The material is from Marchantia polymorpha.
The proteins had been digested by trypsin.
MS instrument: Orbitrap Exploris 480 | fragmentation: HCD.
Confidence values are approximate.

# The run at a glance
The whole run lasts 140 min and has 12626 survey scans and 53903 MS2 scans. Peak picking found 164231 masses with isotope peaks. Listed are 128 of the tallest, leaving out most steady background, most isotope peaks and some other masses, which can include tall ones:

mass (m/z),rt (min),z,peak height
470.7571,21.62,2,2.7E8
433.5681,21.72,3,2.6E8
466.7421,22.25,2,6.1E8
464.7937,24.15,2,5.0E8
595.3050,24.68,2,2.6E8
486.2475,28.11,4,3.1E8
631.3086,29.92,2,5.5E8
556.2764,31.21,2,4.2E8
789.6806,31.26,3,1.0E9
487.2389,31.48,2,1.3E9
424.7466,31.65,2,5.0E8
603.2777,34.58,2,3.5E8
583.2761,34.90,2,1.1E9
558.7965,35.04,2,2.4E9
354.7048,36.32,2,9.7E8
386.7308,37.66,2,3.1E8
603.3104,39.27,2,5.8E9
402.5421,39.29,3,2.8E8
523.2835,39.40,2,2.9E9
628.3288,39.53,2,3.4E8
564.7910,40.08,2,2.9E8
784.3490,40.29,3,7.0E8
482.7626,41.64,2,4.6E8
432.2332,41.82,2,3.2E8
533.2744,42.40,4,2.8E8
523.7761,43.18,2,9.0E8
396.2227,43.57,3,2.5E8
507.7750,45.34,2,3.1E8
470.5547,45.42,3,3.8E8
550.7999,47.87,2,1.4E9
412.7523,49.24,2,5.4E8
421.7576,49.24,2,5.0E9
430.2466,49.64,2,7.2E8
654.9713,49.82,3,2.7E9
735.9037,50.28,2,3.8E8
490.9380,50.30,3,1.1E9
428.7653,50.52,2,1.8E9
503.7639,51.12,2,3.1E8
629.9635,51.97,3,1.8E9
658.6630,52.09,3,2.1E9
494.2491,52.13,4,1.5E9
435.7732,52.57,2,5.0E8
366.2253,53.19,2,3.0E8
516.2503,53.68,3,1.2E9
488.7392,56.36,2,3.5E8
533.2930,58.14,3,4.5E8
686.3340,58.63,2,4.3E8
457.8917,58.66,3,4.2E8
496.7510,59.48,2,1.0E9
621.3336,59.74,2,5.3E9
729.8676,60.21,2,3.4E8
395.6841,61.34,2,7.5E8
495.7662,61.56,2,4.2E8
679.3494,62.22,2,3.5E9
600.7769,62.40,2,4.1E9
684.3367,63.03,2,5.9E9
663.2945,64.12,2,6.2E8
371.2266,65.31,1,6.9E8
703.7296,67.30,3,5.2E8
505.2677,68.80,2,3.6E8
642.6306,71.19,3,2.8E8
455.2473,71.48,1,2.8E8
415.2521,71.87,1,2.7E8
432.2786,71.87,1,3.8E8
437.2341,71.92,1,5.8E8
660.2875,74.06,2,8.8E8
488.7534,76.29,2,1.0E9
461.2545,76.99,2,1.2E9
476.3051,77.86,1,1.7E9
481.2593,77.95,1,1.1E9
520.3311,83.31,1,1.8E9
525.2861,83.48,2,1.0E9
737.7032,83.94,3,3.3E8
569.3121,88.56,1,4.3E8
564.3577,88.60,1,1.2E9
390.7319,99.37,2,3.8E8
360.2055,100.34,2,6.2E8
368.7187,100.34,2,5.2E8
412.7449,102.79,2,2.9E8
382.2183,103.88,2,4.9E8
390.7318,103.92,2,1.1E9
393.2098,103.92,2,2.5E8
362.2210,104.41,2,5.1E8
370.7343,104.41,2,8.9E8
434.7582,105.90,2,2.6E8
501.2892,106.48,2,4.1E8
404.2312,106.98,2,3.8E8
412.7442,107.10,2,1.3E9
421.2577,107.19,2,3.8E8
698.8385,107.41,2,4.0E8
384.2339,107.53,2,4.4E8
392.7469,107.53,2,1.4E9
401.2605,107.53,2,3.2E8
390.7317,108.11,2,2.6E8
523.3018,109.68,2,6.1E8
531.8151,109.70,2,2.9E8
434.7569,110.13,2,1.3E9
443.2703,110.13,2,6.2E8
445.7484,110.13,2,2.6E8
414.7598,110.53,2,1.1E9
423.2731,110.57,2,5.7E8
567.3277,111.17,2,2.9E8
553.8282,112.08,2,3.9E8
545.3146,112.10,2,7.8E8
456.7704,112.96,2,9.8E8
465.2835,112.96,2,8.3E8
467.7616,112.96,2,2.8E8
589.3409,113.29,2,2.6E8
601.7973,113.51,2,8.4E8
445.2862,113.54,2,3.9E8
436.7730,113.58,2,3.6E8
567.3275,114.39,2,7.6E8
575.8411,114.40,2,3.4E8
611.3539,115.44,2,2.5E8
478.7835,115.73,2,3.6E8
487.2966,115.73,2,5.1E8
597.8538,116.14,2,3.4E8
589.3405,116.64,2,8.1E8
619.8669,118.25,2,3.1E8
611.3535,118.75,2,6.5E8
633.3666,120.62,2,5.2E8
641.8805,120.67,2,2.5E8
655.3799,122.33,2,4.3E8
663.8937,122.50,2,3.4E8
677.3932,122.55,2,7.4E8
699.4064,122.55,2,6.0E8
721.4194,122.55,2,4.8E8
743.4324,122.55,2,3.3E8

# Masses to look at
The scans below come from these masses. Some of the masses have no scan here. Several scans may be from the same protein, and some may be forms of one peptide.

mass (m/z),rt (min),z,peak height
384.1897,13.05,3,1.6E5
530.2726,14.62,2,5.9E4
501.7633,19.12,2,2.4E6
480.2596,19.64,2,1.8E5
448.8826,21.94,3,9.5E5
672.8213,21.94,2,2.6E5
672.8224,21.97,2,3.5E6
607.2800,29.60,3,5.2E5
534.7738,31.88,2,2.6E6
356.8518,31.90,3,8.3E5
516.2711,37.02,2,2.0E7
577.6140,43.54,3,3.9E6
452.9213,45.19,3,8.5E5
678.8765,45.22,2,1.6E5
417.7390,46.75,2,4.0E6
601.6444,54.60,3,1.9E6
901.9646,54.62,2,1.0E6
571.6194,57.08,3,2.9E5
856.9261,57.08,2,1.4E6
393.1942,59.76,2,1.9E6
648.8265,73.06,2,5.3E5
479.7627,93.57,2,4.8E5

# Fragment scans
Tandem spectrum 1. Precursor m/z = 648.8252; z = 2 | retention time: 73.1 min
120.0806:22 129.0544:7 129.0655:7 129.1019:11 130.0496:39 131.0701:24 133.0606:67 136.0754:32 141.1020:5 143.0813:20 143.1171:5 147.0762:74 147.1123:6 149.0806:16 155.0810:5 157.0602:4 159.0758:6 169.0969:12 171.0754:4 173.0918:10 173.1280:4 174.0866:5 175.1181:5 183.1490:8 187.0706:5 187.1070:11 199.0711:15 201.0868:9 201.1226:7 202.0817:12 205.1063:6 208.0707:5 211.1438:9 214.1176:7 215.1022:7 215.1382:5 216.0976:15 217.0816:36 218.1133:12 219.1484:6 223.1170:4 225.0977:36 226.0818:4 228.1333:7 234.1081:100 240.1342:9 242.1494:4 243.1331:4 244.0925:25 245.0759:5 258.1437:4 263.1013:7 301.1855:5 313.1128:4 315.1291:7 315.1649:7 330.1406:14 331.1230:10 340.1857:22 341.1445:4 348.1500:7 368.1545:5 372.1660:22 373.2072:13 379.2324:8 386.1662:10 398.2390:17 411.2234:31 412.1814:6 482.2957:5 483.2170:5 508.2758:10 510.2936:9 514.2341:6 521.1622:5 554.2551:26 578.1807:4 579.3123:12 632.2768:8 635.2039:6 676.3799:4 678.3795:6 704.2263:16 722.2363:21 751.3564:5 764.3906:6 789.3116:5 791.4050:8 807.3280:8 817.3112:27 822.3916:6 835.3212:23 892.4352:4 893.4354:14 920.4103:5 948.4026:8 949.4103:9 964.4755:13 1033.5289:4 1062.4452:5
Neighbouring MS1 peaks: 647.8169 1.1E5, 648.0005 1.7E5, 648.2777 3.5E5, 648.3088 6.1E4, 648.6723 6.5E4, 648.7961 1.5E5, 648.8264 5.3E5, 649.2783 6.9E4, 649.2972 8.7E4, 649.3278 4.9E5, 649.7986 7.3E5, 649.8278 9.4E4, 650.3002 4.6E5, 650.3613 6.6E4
Likeliest peptide: AAAGDPAPLEAVTN
Posterior probability: 99%
Source protein: ATP-grasp domain-containing protein (AXG93_1655s1050, A0A176W184)
Identified fragments: 133.0606 y1 | 234.1081 y2 | 143.0813 b2 | 214.1176 b3 | 386.1662 b5 | 483.2170 b6 | 554.2551 b7 | 764.3906 b9 | 893.4354 b10 | 964.4755 b11 | 216.0976 y2-18 | 217.0816 y2-17 | 315.1649 y3-18 | 368.1545 b5-18 | 244.0925 int AGD | 315.1291 int AAGD | 340.1857 int PLE | 341.1445 int AGDP | 379.2324 int PAPL | 411.2234 int APLE | 508.2758 int PAPLE | 510.2936 int PLEAV | 579.3123 int PAPLEA

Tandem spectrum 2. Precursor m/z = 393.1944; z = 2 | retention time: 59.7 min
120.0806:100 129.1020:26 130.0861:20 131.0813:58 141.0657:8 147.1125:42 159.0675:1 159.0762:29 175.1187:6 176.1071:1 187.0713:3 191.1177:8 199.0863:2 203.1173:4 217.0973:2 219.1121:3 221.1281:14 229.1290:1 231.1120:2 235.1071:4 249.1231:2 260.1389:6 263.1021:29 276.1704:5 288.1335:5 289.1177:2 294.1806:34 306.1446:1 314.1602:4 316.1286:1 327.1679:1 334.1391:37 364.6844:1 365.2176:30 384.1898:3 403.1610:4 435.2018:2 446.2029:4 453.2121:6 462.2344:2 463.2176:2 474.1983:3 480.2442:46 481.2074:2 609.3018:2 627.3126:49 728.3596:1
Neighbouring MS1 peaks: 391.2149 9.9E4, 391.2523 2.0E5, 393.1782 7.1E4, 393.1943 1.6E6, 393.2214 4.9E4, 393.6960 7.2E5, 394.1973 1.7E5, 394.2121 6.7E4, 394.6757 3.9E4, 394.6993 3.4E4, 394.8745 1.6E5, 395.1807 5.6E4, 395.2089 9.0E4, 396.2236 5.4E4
Likeliest peptide: GTFDAFK
Posterior probability: 99%
Source protein: Mitochondrial carnitine/acylcarnitine carrier-like protein (Mp_7g16920, A0AAF6C0K1)
Identified fragments: 147.1125 y1 | 294.1806 y2 | 365.2176 y3 | 480.2442 y4 | 627.3126 y5 | 314.1602 y5^2 | 728.3596 y6 | 364.6844 y6^2 | 159.0762 b2 | 306.1446 b3 | 129.1020 y1-18 | 130.0861 y1-17 | 276.1704 y2-18 | 462.2344 y4-18 | 463.2176 y4-17 | 609.3018 y5-18 | 141.0657 b2-18 | 288.1335 b3-18 | 403.1610 b4-18 | 474.1983 b5-18 | 131.0813 a2 | 384.1898 p-18^2 | 187.0713 int DA | 191.1177 int AF-28 | 219.1121 int AF | 221.1281 int TF-28 | 231.1120 int TF-18 | 235.1071 int FD-28 | 249.1231 int TF | 263.1021 int FD | 334.1391 int FDA | 481.2074 int FDAF | 120.0806 Imm-F

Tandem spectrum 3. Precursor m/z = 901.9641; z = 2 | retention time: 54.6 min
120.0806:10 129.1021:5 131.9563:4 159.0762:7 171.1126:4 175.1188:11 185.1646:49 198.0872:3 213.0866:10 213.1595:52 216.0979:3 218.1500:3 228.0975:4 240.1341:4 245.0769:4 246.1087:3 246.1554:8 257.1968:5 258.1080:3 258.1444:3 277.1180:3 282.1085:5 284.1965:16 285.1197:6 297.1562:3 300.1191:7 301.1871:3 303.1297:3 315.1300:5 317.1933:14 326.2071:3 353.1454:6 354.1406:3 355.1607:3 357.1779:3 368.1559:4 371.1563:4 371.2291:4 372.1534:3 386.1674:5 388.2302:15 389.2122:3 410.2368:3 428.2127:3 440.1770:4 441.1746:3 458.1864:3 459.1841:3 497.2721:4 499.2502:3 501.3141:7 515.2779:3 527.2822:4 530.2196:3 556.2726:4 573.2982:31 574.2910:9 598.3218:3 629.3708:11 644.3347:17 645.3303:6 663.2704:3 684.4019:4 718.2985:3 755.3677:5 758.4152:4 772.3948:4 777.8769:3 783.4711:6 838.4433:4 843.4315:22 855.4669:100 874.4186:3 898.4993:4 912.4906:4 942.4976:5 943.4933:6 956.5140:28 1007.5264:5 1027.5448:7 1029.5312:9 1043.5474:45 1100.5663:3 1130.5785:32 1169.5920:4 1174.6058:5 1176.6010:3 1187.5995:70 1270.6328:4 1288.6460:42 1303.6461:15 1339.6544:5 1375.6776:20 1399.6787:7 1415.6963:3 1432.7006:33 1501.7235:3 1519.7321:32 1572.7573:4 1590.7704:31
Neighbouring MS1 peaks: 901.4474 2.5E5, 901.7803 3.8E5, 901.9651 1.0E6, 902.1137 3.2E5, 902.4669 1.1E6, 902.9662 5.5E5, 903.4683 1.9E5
Likeliest peptide: IVASGSTGSSTPEQLAAAR
Posterior probability: 99%
Source protein: Vesicle tethering protein Uso1/P115-like head domain-containing protein (AXG93_4123s1160, A0A176WL33)
Identified fragments: 175.1188 y1 | 246.1554 y2 | 317.1933 y3 | 388.2302 y4 | 501.3141 y5 | 629.3708 y6 | 758.4152 y7 | 855.4669 y8 | 956.5140 y9 | 1043.5474 y10 | 1130.5785 y11 | 1187.5995 y12 | 1288.6460 y13 | 1375.6776 y14 | 1432.7006 y15 | 1519.7321 y16 | 1590.7704 y17 | 213.1595 b2 | 284.1965 b3 | 371.2291 b4 | 515.2779 b6 | 1415.6963 b15 | 838.4433 y8-17 | 1169.5920 y12-18 | 1270.6328 y13-18 | 1501.7235 y16-18 | 1572.7573 y17-18 | 410.2368 b5-18 | 497.2721 b6-18 | 598.3218 b7-18 | 185.1646 a2 | 159.0762 int AS | 171.1126 int VA | 198.0872 int ASG-18 | 216.0979 int ASG | 228.0975 int GST-18 | 240.1341 int VAS-18 | 246.1087 int GST | 258.1080 int EQ | 258.1444 int VAS | 303.1297 int ASGS | 355.1607 int PEQ

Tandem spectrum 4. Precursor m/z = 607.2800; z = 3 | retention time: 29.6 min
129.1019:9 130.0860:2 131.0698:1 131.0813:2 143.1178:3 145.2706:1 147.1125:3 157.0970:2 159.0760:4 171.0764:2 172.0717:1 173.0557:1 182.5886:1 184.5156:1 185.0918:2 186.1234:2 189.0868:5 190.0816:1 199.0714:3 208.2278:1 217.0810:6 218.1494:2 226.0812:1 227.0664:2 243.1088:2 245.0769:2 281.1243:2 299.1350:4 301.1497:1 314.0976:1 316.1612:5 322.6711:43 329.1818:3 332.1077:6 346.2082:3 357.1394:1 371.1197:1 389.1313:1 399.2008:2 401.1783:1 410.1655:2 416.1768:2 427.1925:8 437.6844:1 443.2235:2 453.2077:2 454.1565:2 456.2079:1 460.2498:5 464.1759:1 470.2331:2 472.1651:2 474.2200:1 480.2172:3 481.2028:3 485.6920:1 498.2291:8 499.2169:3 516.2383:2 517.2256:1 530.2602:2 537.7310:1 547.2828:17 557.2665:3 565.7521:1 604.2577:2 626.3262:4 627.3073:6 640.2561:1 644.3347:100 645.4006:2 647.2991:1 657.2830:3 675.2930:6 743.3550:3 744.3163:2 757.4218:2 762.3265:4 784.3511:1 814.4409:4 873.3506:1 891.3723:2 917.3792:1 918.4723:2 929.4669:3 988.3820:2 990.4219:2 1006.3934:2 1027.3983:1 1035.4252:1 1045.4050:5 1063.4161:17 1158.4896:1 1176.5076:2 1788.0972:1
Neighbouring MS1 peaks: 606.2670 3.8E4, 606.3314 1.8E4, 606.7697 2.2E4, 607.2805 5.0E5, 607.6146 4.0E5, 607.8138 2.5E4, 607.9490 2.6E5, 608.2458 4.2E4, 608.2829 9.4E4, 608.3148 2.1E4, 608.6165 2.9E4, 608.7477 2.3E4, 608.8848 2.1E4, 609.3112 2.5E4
Likeliest peptide: GKDDTSASEDGLPSNQAK
Posterior probability: 99%
Source protein: Vesicle tethering protein Uso1/P115-like head domain-containing protein (AXG93_4123s1160, A0A176WL33)
Identified fragments: 147.1125 y1 | 218.1494 y2 | 346.2082 y3 | 460.2498 y4 | 547.2828 y5 | 644.3347 y6 | 322.6711 y6^2 | 757.4218 y7 | 814.4409 y8 | 929.4669 y9 | 186.1234 b2 | 301.1497 b3 | 416.1768 b4 | 517.2256 b5 | 604.2577 b6 | 675.2930 b7 | 762.3265 b8 | 891.3723 b9 | 1006.3934 b10 | 1063.4161 b11 | 1176.5076 b12 | 129.1019 y1-18 | 130.0860 y1-17 | 329.1818 y3-17 | 443.2235 y4-17 | 530.2602 y5-17 | 626.3262 y6-18 | 627.3073 y6-17 | 499.2169 b5-18 | 657.2830 b7-18 | 744.3163 b8-18 | 873.3506 b9-18 | 988.3820 b10-18 | 1045.4050 b11-18 | 1158.4896 b12-18 | 647.2991 a7 | 1035.4252 a11 | 131.0813 int SA-28 | 157.0970 int PS-28 | 159.0760 int SA | 171.0764 int TS-18 | 173.0557 int DG | 185.0918 int PS | 189.0868 int TS | 199.0714 int DT-18 | 217.0810 int DT | 227.0664 int ED-18 | 243.1088 int NQ | 245.0769 int ED | 281.1243 int PSN-18 | 299.1350 int PSN | 314.0976 int DDT-18 | 332.1077 int DDT | 389.1313 int SEDG | 401.1783 int SNQA | 427.1925 int PSNQ | 498.2291 int PSNQA

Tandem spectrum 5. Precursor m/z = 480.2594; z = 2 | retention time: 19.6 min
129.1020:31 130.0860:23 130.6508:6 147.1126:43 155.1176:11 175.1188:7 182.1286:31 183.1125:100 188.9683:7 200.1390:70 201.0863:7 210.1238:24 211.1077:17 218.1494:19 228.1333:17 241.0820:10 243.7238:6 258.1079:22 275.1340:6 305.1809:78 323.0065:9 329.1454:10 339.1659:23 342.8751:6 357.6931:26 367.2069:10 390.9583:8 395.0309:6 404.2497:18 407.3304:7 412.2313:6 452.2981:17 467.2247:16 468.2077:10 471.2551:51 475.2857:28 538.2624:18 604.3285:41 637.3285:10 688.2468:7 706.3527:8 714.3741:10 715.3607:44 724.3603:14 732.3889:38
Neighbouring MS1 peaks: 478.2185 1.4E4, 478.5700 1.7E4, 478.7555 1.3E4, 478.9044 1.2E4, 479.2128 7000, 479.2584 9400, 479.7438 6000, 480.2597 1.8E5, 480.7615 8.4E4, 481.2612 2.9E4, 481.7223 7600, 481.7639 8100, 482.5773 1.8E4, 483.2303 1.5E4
Likeliest peptide: QVQEAVSAK
Posterior probability: 99%
Source protein: Uncharacterized protein (AXG93_773s1690, A0A176WA71)
Identified fragments: 147.1126 y1 | 218.1494 y2 | 305.1809 y3 | 404.2497 y4 | 475.2857 y5 | 604.3285 y6 | 732.3889 y7 | 228.1333 b2 | 129.1020 y1-18 | 130.0860 y1-17 | 714.3741 y7-18 | 715.3607 y7-17 | 357.6931 y7-18^2 | 210.1238 b2-18 | 211.1077 b2-17 | 339.1659 b3-17 | 467.2247 b4-18 | 468.2077 b4-17 | 538.2624 b5-18 | 637.3285 b6-18 | 724.3603 b7-18 | 200.1390 a2 | 471.2551 p-18^2 | 201.0863 int EA | 258.1079 int QE | 329.1454 int QEA

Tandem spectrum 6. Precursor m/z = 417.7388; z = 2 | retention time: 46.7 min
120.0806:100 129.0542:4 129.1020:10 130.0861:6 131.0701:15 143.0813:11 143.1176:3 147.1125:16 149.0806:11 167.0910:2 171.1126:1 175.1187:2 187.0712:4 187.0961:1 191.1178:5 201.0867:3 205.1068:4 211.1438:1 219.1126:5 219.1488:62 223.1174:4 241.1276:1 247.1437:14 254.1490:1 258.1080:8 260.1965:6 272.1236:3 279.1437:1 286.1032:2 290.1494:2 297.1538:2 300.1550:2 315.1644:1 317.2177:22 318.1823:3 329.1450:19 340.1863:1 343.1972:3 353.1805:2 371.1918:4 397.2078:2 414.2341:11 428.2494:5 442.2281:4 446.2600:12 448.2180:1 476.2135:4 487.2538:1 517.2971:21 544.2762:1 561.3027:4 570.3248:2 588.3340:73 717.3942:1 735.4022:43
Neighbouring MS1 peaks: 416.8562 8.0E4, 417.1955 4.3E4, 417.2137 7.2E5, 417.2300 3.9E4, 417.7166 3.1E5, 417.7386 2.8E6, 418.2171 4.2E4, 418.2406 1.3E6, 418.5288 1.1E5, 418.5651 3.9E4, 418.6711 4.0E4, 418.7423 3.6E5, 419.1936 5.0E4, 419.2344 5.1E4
Likeliest peptide: VFAAEGIK
Posterior probability: 99%
Source protein: Mitochondrial carnitine/acylcarnitine carrier-like protein (Mp_7g16920, A0AAF6C0K1)
Identified fragments: 147.1125 y1 | 260.1965 y2 | 317.2177 y3 | 446.2600 y4 | 517.2971 y5 | 588.3340 y6 | 735.4022 y7 | 247.1437 b2 | 318.1823 b3 | 129.1020 y1-18 | 130.0861 y1-17 | 428.2494 y4-18 | 570.3248 y6-18 | 717.3942 y7-18 | 219.1488 a2 | 143.0813 int AA | 143.1176 int GI-28 | 171.1126 int GI | 187.0712 int EG | 191.1178 int FA-28 | 201.0867 int AE | 219.1126 int FA | 258.1080 int AEG | 272.1236 int AAE | 290.1494 int FAA | 300.1550 int EGI | 329.1450 int AAEG | 371.1918 int AEGI | 120.0806 Imm-F

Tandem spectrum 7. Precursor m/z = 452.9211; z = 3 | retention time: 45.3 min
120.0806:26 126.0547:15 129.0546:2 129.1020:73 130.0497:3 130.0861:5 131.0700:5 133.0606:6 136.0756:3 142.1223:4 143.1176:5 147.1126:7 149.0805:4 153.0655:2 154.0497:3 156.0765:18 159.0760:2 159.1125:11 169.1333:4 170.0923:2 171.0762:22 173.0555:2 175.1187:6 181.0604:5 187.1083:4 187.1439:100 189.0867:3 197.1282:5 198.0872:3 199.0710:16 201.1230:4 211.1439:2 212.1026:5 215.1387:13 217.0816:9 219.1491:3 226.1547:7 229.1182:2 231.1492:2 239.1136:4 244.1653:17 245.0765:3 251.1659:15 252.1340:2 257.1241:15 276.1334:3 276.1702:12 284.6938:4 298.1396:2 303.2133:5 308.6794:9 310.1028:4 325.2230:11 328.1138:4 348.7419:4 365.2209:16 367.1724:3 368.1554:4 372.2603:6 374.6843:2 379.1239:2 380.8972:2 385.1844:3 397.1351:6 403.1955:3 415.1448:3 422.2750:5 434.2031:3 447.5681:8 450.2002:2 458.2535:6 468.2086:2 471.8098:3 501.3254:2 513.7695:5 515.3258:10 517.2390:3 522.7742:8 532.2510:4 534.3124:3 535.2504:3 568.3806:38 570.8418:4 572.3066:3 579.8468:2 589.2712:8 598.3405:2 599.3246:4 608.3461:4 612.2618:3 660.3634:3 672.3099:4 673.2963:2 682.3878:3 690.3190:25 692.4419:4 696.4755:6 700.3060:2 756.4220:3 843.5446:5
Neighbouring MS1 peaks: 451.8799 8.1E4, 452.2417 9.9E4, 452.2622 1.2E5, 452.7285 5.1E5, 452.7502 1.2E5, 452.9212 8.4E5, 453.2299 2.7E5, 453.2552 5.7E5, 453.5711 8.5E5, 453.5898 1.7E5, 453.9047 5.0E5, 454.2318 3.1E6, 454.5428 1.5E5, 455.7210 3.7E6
Likeliest peptide: [-17.0265]-QSESVFKPVKPK
Posterior probability: 99%
Source protein: Low-temperature-induced 65 kDa protein (AXG93_1921s1000, A0A176WLX3)
Identified fragments: 147.1126 y1 | 244.1653 y2 | 372.2603 y3 | 568.3806 y5 | 284.6938 y5^2 | 696.4755 y6 | 348.7419 y6^2 | 843.5446 y7 | 422.2750 y7^2 | 471.8098 y8^2 | 515.3258 y9^2 | 579.8468 y10^2 | 199.0710 b2 | 328.1138 b3 | 415.1448 b4 | 129.1020 y1-18 | 130.0861 y1-17 | 226.1547 y2-18 | 570.8418 y10-18^2 | 181.0604 b2-18 | 310.1028 b3-18 | 397.1351 b4-18 | 171.0762 a2 | 325.2230 int KPV | 120.0806 Imm-F

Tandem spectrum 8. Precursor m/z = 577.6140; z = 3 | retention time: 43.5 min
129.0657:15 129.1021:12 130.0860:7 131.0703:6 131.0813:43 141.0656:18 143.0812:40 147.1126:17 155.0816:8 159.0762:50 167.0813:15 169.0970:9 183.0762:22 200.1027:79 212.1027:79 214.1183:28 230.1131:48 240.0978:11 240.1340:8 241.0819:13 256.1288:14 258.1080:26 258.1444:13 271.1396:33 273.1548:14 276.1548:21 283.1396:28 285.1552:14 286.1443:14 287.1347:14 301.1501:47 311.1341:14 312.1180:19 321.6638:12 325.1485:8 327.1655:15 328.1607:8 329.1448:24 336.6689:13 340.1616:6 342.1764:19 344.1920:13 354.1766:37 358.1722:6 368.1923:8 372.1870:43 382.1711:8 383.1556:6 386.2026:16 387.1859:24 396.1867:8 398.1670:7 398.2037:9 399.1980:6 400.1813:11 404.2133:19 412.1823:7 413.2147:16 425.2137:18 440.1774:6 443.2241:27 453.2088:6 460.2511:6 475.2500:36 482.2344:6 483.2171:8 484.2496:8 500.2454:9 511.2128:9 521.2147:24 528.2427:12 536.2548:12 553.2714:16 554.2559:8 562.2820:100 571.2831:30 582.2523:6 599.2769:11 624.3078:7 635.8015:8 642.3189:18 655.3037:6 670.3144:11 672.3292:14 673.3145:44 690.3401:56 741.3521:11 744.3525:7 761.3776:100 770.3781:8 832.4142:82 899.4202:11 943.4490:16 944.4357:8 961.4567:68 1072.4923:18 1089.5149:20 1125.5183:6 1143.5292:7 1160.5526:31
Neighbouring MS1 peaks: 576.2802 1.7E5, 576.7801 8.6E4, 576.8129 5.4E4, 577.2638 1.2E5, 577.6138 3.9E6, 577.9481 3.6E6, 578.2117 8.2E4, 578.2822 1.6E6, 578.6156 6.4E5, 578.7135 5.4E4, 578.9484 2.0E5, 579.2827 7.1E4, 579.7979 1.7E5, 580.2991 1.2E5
Likeliest peptide: ASAAAAQAQEAAQSAQEK
Posterior probability: 99%
Source protein: Uncharacterized protein (AXG93_773s1690, A0A176WA71)
Identified fragments: 147.1126 y1 | 276.1548 y2 | 404.2133 y3 | 475.2500 y4 | 562.2820 y5 | 690.3401 y6 | 761.3776 y7 | 832.4142 y8 | 961.4567 y9 | 1089.5149 y10 | 1160.5526 y11 | 159.0762 b2 | 230.1131 b3 | 301.1501 b4 | 372.1870 b5 | 443.2241 b6 | 571.2831 b7 | 642.3189 b8 | 770.3781 b9 | 899.4202 b10 | 129.1021 y1-18 | 130.0860 y1-17 | 258.1444 y2-18 | 386.2026 y3-18 | 387.1859 y3-17 | 672.3292 y6-18 | 673.3145 y6-17 | 336.6689 y6-18^2 | 744.3525 y7-17 | 943.4490 y9-18 | 944.4357 y9-17 | 1072.4923 y10-17 | 536.2548 y10-18^2 | 1143.5292 y11-17 | 635.8015 y12-18^2 | 141.0656 b2-18 | 212.1027 b3-18 | 283.1396 b4-18 | 354.1766 b5-18 | 425.2137 b6-18 | 553.2714 b7-18 | 554.2559 b7-17 | 624.3078 b8-18 | 131.0813 a2 | 273.1548 a4 | 344.1920 a5 | 143.0812 int AA | 200.1027 int AQ | 214.1183 int AAA | 240.0978 int QE-18 | 258.1080 int QE | 271.1396 int AAQ | 285.1552 int AAAA | 287.1347 int AQS | 311.1341 int AQE-18 | 328.1607 int QAQ | 329.1448 int AQE | 342.1764 int AAAQ | 358.1722 int AAQS | 399.1980 int AQAQ | 400.1813 int AQEA

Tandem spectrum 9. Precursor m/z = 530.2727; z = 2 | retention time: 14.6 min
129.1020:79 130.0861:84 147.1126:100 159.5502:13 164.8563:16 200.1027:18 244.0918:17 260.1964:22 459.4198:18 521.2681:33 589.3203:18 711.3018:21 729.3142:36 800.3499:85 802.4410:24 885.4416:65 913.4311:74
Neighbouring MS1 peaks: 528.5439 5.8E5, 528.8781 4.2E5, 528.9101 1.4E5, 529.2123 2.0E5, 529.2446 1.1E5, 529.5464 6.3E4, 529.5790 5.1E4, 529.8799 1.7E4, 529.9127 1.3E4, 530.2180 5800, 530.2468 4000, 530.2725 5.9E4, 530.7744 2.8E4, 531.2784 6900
Likeliest peptide: EQGREEALK
Posterior probability: 90%
Source protein: Vesicle tethering protein Uso1/P115-like head domain-containing protein (AXG93_4123s1160, A0A176WL33)
Identified fragments: 147.1126 y1 | 260.1964 y2 | 589.3203 y5 | 802.4410 y7 | 729.3142 b6 | 800.3499 b7 | 913.4311 b8 | 129.1020 y1-18 | 130.0861 y1-17 | 711.3018 b6-18 | 885.4416 a8 | 521.2681 p-18^2

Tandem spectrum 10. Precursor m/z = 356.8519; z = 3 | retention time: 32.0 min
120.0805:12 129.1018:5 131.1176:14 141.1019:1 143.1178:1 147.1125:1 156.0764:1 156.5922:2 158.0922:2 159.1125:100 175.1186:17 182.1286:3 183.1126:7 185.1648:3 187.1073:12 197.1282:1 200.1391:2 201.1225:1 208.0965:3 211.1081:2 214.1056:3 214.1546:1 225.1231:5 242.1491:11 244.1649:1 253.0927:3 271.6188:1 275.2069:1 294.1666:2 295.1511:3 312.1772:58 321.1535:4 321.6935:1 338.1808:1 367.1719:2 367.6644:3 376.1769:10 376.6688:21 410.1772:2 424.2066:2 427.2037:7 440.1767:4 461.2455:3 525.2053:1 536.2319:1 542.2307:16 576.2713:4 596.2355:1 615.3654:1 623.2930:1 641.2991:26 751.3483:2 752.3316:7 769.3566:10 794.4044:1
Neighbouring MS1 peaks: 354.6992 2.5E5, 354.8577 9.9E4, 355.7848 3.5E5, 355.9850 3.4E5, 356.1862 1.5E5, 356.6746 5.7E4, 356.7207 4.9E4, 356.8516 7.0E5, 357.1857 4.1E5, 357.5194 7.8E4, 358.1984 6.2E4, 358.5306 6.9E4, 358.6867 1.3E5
Likeliest peptide: SVIQVDDHR
Posterior probability: 99%
Source protein: Mitochondrial carnitine/acylcarnitine carrier-like protein (Mp_7g16920, A0AAF6C0K1)
Identified fragments: 175.1186 y1 | 312.1772 y2 | 156.5922 y2^2 | 427.2037 y3 | 214.1056 y3^2 | 542.2307 y4 | 271.6188 y4^2 | 641.2991 y5 | 321.1535 y5^2 | 769.3566 y6 | 187.1073 b2 | 158.0922 y1-17 | 294.1666 y2-18 | 295.1511 y2-17 | 410.1772 y3-17 | 525.2053 y4-17 | 623.2930 y5-18 | 751.3483 y6-18 | 752.3316 y6-17 | 376.1769 y6-18^2 | 376.6688 y6-17^2 | 159.1125 a2 | 214.1546 int IQ-28 | 242.1491 int IQ | 253.0927 int DH

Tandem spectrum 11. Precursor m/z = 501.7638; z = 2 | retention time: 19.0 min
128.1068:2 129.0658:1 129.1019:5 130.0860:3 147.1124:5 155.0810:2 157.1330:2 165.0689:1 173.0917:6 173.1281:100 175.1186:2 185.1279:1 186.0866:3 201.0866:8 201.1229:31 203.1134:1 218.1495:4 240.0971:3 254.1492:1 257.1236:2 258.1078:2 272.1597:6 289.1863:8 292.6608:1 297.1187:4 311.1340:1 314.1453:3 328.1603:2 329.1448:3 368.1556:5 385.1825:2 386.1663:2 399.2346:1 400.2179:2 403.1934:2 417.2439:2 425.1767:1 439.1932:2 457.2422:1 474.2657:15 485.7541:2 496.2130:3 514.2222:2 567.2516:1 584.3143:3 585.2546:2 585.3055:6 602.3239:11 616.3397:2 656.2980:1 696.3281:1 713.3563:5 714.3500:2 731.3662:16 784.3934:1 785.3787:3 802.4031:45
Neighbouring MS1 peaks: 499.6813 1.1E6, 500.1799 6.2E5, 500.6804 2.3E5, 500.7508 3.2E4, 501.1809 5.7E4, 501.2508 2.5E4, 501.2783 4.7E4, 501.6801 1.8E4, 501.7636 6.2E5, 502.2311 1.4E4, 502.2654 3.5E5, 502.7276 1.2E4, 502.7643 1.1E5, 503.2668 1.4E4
Likeliest peptide: SLAEQGQAAK
Posterior probability: 99%
Source protein: Uncharacterized protein (AXG93_773s1690, A0A176WA71)
Identified fragments: 147.1124 y1 | 218.1495 y2 | 289.1863 y3 | 417.2439 y4 | 474.2657 y5 | 602.3239 y6 | 731.3662 y7 | 802.4031 y8 | 201.1229 b2 | 272.1597 b3 | 785.3787 b8 | 129.1019 y1-18 | 130.0860 y1-17 | 399.2346 y4-18 | 400.2179 y4-17 | 457.2422 y5-17 | 713.3563 y7-18 | 784.3934 y8-18 | 254.1492 b3-18 | 696.3281 b7-18 | 173.1281 a2 | 157.1330 int LA-28 | 173.0917 int AE-28 | 185.1279 int LA | 186.0866 int QG | 201.0866 int AE | 240.0971 int EQ-18 | 257.1236 int GQA | 258.1078 int EQ | 311.1340 int AEQ-18 | 314.1453 int QGQ | 328.1603 int GQAA | 329.1448 int AEQ | 385.1825 int QGQA | 386.1663 int AEQG

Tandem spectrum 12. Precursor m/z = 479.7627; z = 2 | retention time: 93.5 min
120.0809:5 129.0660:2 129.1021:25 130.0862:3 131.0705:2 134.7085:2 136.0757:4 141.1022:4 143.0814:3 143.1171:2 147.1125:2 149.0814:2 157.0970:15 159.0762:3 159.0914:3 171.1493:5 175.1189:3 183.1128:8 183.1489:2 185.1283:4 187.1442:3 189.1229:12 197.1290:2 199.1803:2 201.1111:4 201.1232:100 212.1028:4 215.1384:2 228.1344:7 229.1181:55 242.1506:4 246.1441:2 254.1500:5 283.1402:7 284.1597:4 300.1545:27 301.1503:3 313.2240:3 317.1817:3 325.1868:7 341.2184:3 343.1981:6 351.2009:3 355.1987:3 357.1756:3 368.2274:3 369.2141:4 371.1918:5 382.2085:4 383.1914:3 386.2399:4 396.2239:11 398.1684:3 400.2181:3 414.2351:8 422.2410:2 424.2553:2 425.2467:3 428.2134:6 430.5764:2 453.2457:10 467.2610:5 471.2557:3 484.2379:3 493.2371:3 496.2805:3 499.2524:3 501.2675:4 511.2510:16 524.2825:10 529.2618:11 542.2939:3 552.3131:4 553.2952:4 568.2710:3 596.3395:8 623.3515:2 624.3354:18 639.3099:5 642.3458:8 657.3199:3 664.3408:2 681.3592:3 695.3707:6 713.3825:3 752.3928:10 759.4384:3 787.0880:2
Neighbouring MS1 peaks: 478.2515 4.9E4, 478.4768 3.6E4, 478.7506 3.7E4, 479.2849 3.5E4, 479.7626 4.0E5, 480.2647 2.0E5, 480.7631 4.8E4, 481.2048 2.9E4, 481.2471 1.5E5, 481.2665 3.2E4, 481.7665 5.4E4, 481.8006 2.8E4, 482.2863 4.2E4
Likeliest peptide: DLAAGTLAGVA
Posterior probability: 99%
Source protein: Mitochondrial carnitine/acylcarnitine carrier-like protein (Mp_7g16920, A0AAF6C0K1)
Identified fragments: 189.1229 y2 | 246.1441 y3 | 317.1817 y4 | 229.1181 b2 | 300.1545 b3 | 371.1918 b4 | 428.2134 b5 | 529.2618 b6 | 642.3458 b7 | 713.3825 b8 | 228.1344 y3-18 | 511.2510 b6-18 | 624.3354 b7-18 | 695.3707 b8-18 | 752.3928 b9-18 | 201.1232 a2 | 343.1981 a4 | 400.2181 a5 | 501.2675 a6 | 129.0660 int AG | 129.1021 int GV-28 | 143.0814 int AA | 157.0970 int GV | 159.0762 int GT | 185.1283 int LA | 187.1442 int TL-28 | 197.1290 int TL-18 | 215.1384 int TL | 242.1506 int LAG | 301.1503 int AAGT | 341.2184 int LAGV

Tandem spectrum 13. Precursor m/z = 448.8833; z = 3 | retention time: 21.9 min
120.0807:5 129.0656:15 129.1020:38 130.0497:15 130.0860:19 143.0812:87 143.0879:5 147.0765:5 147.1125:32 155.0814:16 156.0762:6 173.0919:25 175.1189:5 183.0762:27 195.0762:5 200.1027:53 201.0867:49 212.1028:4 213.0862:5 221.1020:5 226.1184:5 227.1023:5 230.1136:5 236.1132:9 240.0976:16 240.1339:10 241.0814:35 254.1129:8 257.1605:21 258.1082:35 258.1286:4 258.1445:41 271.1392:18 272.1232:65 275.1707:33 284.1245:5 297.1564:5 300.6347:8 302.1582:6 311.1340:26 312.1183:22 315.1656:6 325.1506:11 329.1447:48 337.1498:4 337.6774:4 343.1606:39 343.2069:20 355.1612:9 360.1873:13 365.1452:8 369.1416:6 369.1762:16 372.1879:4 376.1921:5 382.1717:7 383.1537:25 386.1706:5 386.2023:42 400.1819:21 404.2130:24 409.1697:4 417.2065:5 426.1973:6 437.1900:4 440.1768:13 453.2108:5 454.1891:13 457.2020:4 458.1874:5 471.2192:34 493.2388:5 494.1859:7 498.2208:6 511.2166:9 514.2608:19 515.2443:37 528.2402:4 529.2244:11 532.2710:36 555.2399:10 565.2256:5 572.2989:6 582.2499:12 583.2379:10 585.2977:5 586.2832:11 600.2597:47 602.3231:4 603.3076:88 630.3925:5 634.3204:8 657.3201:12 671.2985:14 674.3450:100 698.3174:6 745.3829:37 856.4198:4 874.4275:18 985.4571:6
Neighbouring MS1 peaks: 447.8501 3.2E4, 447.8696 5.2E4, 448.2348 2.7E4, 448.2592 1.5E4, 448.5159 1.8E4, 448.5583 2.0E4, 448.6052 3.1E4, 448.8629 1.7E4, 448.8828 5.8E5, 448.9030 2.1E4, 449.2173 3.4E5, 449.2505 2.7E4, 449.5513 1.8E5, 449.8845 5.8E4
Likeliest peptide: AAEAQEAAAQEQK
Posterior probability: 99%
Source protein: Uncharacterized protein (AXG93_773s1690, A0A176WA71)
Identified fragments: 147.1125 y1 | 275.1707 y2 | 404.2130 y3 | 532.2710 y4 | 603.3076 y5 | 302.1582 y5^2 | 674.3450 y6 | 337.6774 y6^2 | 745.3829 y7 | 874.4275 y8 | 143.0812 b2 | 272.1232 b3 | 343.1606 b4 | 471.2192 b5 | 600.2597 b6 | 671.2985 b7 | 129.1020 y1-18 | 130.0860 y1-17 | 257.1605 y2-18 | 258.1445 y2-17 | 386.2023 y3-18 | 514.2608 y4-18 | 515.2443 y4-17 | 258.1286 y4-17^2 | 585.2977 y5-18 | 586.2832 y5-17 | 657.3201 y6-17 | 856.4198 y8-18 | 985.4571 y9-17 | 254.1129 b3-18 | 325.1506 b4-18 | 453.2108 b5-18 | 454.1891 b5-17 | 582.2499 b6-18 | 583.2379 b6-17 | 315.1656 a4 | 173.0919 int AE-28 | 183.0762 int AE-18 | 200.1027 int AQ | 201.0867 int AE | 230.1136 int QE-28 | 240.0976 int QE-18 | 258.1082 int QE | 271.1392 int AAQ | 311.1340 int EAQ-18 | 329.1447 int EAQ | 400.1819 int AEAQ | 457.2020 int AQEQ | 458.1874 int EAQE

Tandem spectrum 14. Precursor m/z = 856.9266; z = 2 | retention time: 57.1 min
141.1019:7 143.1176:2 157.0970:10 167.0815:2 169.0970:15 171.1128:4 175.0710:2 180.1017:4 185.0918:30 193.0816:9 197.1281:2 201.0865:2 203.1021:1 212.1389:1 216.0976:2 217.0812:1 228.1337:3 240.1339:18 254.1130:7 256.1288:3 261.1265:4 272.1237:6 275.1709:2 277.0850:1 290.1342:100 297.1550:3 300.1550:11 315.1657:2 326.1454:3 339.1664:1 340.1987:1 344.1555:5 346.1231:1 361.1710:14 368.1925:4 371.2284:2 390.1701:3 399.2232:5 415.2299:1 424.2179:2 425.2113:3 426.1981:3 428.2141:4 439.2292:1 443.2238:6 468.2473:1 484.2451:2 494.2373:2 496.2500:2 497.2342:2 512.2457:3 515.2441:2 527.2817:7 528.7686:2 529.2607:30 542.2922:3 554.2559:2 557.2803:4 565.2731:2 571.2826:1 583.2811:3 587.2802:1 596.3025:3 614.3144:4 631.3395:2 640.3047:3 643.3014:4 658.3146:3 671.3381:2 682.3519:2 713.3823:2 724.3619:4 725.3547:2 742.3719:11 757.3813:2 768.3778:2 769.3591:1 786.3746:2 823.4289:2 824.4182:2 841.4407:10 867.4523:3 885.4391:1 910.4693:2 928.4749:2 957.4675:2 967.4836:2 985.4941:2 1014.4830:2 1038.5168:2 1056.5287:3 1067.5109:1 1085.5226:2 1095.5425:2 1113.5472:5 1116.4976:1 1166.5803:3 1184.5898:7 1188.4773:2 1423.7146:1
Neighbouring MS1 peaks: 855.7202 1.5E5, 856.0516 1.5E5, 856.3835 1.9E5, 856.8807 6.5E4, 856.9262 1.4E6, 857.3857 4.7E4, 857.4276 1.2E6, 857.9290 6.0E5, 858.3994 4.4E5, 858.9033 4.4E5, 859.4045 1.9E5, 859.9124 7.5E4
Likeliest peptide: VAEVQSQVSGAGAPAAPSS
Posterior probability: 99%
Source protein: Uncharacterized protein (AXG93_773s1690, A0A176WA71)
Identified fragments: 193.0816 y2 | 290.1342 y3 | 361.1710 y4 | 529.2607 y6 | 171.1128 b2 | 300.1550 b3 | 399.2232 b4 | 527.2817 b5 | 614.3144 b6 | 742.3719 b7 | 841.4407 b8 | 928.4749 b9 | 985.4941 b10 | 1056.5287 b11 | 1113.5472 b12 | 1184.5898 b13 | 1423.7146 b16 | 175.0710 y2-18 | 272.1237 y3-18 | 596.3025 b6-18 | 724.3619 b7-18 | 823.4289 b8-18 | 824.4182 b8-17 | 910.4693 b9-18 | 967.4836 b10-18 | 1038.5168 b11-18 | 1095.5425 b12-18 | 1166.5803 b13-18 | 143.1176 a2 | 371.2284 a4 | 141.1019 int AP-28 | 157.0970 int PS-28 | 167.0815 int PS-18 | 169.0970 int AP | 185.0918 int PS | 201.0865 int AE | 216.0976 int QS | 228.1337 int VQ | 240.1339 int APA | 256.1288 int APS | 297.1550 int AGAP | 315.1657 int VQS | 326.1454 int QSQ-18 | 344.1555 int QSQ | 424.2179 int PAAPS | 428.2141 int AEVQ | 443.2238 int VQSQ

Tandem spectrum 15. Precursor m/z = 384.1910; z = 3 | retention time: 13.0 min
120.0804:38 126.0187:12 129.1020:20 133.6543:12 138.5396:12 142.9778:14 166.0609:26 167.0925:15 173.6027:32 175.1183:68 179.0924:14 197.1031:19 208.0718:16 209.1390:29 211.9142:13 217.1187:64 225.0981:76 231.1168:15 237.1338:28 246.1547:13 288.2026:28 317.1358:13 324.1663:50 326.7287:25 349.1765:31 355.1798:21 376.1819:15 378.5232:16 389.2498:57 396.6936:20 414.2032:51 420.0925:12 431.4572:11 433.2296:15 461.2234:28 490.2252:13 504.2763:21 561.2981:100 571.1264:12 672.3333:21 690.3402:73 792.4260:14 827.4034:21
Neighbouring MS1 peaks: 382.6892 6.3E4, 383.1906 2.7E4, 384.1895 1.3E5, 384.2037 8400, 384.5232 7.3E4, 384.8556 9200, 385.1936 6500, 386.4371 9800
Likeliest peptide: SHVHEGDTIR
Posterior probability: 99%
Source protein: Low-temperature-induced 65 kDa protein (AXG93_1921s1000, A0A176WLX3)
Identified fragments: 175.1183 y1 | 288.2026 y2 | 389.2498 y3 | 504.2763 y4 | 561.2981 y5 | 690.3402 y6 | 827.4034 y7 | 414.2032 y7^2 | 355.1798 y9^3 | 225.0981 b2 | 324.1663 b3 | 461.2234 b4 | 231.1168 b4^2 | 672.3333 y6-18 | 197.1031 a2 | 433.2296 a4 | 209.1390 int HV-28 | 237.1338 int HV

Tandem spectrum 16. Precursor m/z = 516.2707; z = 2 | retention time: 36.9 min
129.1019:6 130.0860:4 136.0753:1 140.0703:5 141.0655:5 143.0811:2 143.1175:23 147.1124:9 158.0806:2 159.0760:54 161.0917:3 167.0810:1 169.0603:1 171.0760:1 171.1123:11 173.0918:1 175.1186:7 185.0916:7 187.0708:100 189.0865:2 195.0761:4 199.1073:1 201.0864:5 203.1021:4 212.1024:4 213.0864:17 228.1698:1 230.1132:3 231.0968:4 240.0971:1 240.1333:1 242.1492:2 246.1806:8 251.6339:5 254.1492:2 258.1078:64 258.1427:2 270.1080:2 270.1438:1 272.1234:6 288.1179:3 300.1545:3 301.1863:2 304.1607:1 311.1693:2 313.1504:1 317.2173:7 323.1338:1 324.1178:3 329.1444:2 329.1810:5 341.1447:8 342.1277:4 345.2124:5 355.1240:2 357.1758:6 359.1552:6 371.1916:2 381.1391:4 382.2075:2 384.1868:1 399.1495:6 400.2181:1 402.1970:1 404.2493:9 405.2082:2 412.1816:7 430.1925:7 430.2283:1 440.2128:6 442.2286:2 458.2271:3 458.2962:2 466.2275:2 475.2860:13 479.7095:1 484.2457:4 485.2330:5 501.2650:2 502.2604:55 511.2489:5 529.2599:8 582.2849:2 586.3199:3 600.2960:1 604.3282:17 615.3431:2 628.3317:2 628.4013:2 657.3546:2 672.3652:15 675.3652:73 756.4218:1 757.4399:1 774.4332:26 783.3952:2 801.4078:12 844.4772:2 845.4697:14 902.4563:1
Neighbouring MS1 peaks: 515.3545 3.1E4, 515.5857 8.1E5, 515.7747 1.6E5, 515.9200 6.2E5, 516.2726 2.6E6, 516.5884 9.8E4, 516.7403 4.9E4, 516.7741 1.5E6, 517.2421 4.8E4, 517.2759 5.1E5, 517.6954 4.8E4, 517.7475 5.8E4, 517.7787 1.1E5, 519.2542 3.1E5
Likeliest peptide: DAAVAEASAVK
Posterior probability: 99%
Source protein: Uncharacterized protein (AXG93_773s1690, A0A176WA71)
Identified fragments: 147.1124 y1 | 246.1806 y2 | 317.2173 y3 | 404.2493 y4 | 475.2860 y5 | 604.3282 y6 | 675.3652 y7 | 774.4332 y8 | 845.4697 y9 | 187.0708 b2 | 258.1078 b3 | 357.1758 b4 | 129.1019 y1-18 | 130.0860 y1-17 | 228.1698 y2-18 | 586.3199 y6-18 | 657.3546 y7-18 | 329.1810 y7-18^2 | 756.4218 y8-18 | 169.0603 b2-18 | 240.0971 b3-18 | 159.0760 a2 | 230.1132 a3 | 143.0811 int AA | 143.1175 int AV-28 | 171.1123 int AV | 173.0918 int AE-28 | 201.0864 int AE | 240.1333 int SAV-18 | 242.1492 int AAV | 258.1427 int SAV | 270.1080 int EAS-18 | 272.1234 int AEA | 288.1179 int EAS | 300.1545 int VAE | 359.1552 int AEAS | 371.1916 int AVAE

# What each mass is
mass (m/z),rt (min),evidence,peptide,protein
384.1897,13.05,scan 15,SHVHEGDTIR,Low-temperature-induced 65 kDa protein (A0A176WLX3)
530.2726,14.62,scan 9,EQGREEALK,Vesicle tethering protein Uso1/P115-like head domain-containing protein (A0A176WL33)
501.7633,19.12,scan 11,SLAEQGQAAK,Uncharacterized protein (A0A176WA71)
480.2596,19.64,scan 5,QVQEAVSAK,Uncharacterized protein (A0A176WA71)
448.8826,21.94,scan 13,AAEAQEAAAQEQK,Uncharacterized protein (A0A176WA71)
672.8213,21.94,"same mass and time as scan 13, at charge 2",AAEAQEAAAQEQK,Uncharacterized protein (A0A176WA71)
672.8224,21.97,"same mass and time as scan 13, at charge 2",AAEAQEAAAQEQK,Uncharacterized protein (A0A176WA71)
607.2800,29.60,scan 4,GKDDTSASEDGLPSNQAK,Vesicle tethering protein Uso1/P115-like head domain-containing protein (A0A176WL33)
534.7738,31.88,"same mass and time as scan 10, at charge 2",SVIQVDDHR,Mitochondrial carnitine/acylcarnitine carrier-like protein (A0AAF6C0K1)
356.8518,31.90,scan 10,SVIQVDDHR,Mitochondrial carnitine/acylcarnitine carrier-like protein (A0AAF6C0K1)
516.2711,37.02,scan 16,DAAVAEASAVK,Uncharacterized protein (A0A176WA71)
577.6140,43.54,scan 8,ASAAAAQAQEAAQSAQEK,Uncharacterized protein (A0A176WA71)
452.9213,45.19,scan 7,[-17.0265]-QSESVFKPVKPK,Low-temperature-induced 65 kDa protein (A0A176WLX3)
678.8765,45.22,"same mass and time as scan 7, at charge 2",[-17.0265]-QSESVFKPVKPK,Low-temperature-induced 65 kDa protein (A0A176WLX3)
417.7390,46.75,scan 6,VFAAEGIK,Mitochondrial carnitine/acylcarnitine carrier-like protein (A0AAF6C0K1)
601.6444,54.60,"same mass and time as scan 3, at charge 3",IVASGSTGSSTPEQLAAAR,Vesicle tethering protein Uso1/P115-like head domain-containing protein (A0A176WL33)
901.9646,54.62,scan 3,IVASGSTGSSTPEQLAAAR,Vesicle tethering protein Uso1/P115-like head domain-containing protein (A0A176WL33)
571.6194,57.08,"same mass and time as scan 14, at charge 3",VAEVQSQVSGAGAPAAPSS,Uncharacterized protein (A0A176WA71)
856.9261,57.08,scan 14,VAEVQSQVSGAGAPAAPSS,Uncharacterized protein (A0A176WA71)
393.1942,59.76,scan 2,GTFDAFK,Mitochondrial carnitine/acylcarnitine carrier-like protein (A0AAF6C0K1)
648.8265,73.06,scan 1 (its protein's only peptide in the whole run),AAAGDPAPLEAVTN,ATP-grasp domain-containing protein (A0A176W184) (rests on one peptide)
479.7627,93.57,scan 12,DLAAGTLAGVA,Mitochondrial carnitine/acylcarnitine carrier-like protein (A0AAF6C0K1)

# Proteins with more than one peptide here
- Scans 2, 6, 10 and 12: 4 peptides of Mitochondrial carnitine/acylcarnitine carrier-like protein (Mp_7g16920, A0AAF6C0K1). These scans cover residues 7-17, 256-264, 270-276 and 278-285 of its 317 residues.
- Scans 3, 4 and 9: 3 peptides of Vesicle tethering protein Uso1/P115-like head domain-containing protein (AXG93_4123s1160, A0A176WL33). These scans cover residues 822-839 and 913-940 of its 993 residues.
- Scans 5, 8, 11, 13, 14 and 16: 6 peptides of Uncharacterized protein (AXG93_773s1690, A0A176WA71). These scans cover residues 219-236, 243-285 and 292-310 of its 310 residues.
- Scans 7 and 15: 2 peptides of Low-temperature-induced 65 kDa protein (AXG93_1921s1000, A0A176WLX3). These scans cover residues 55-64 and 222-233 of its 321 residues.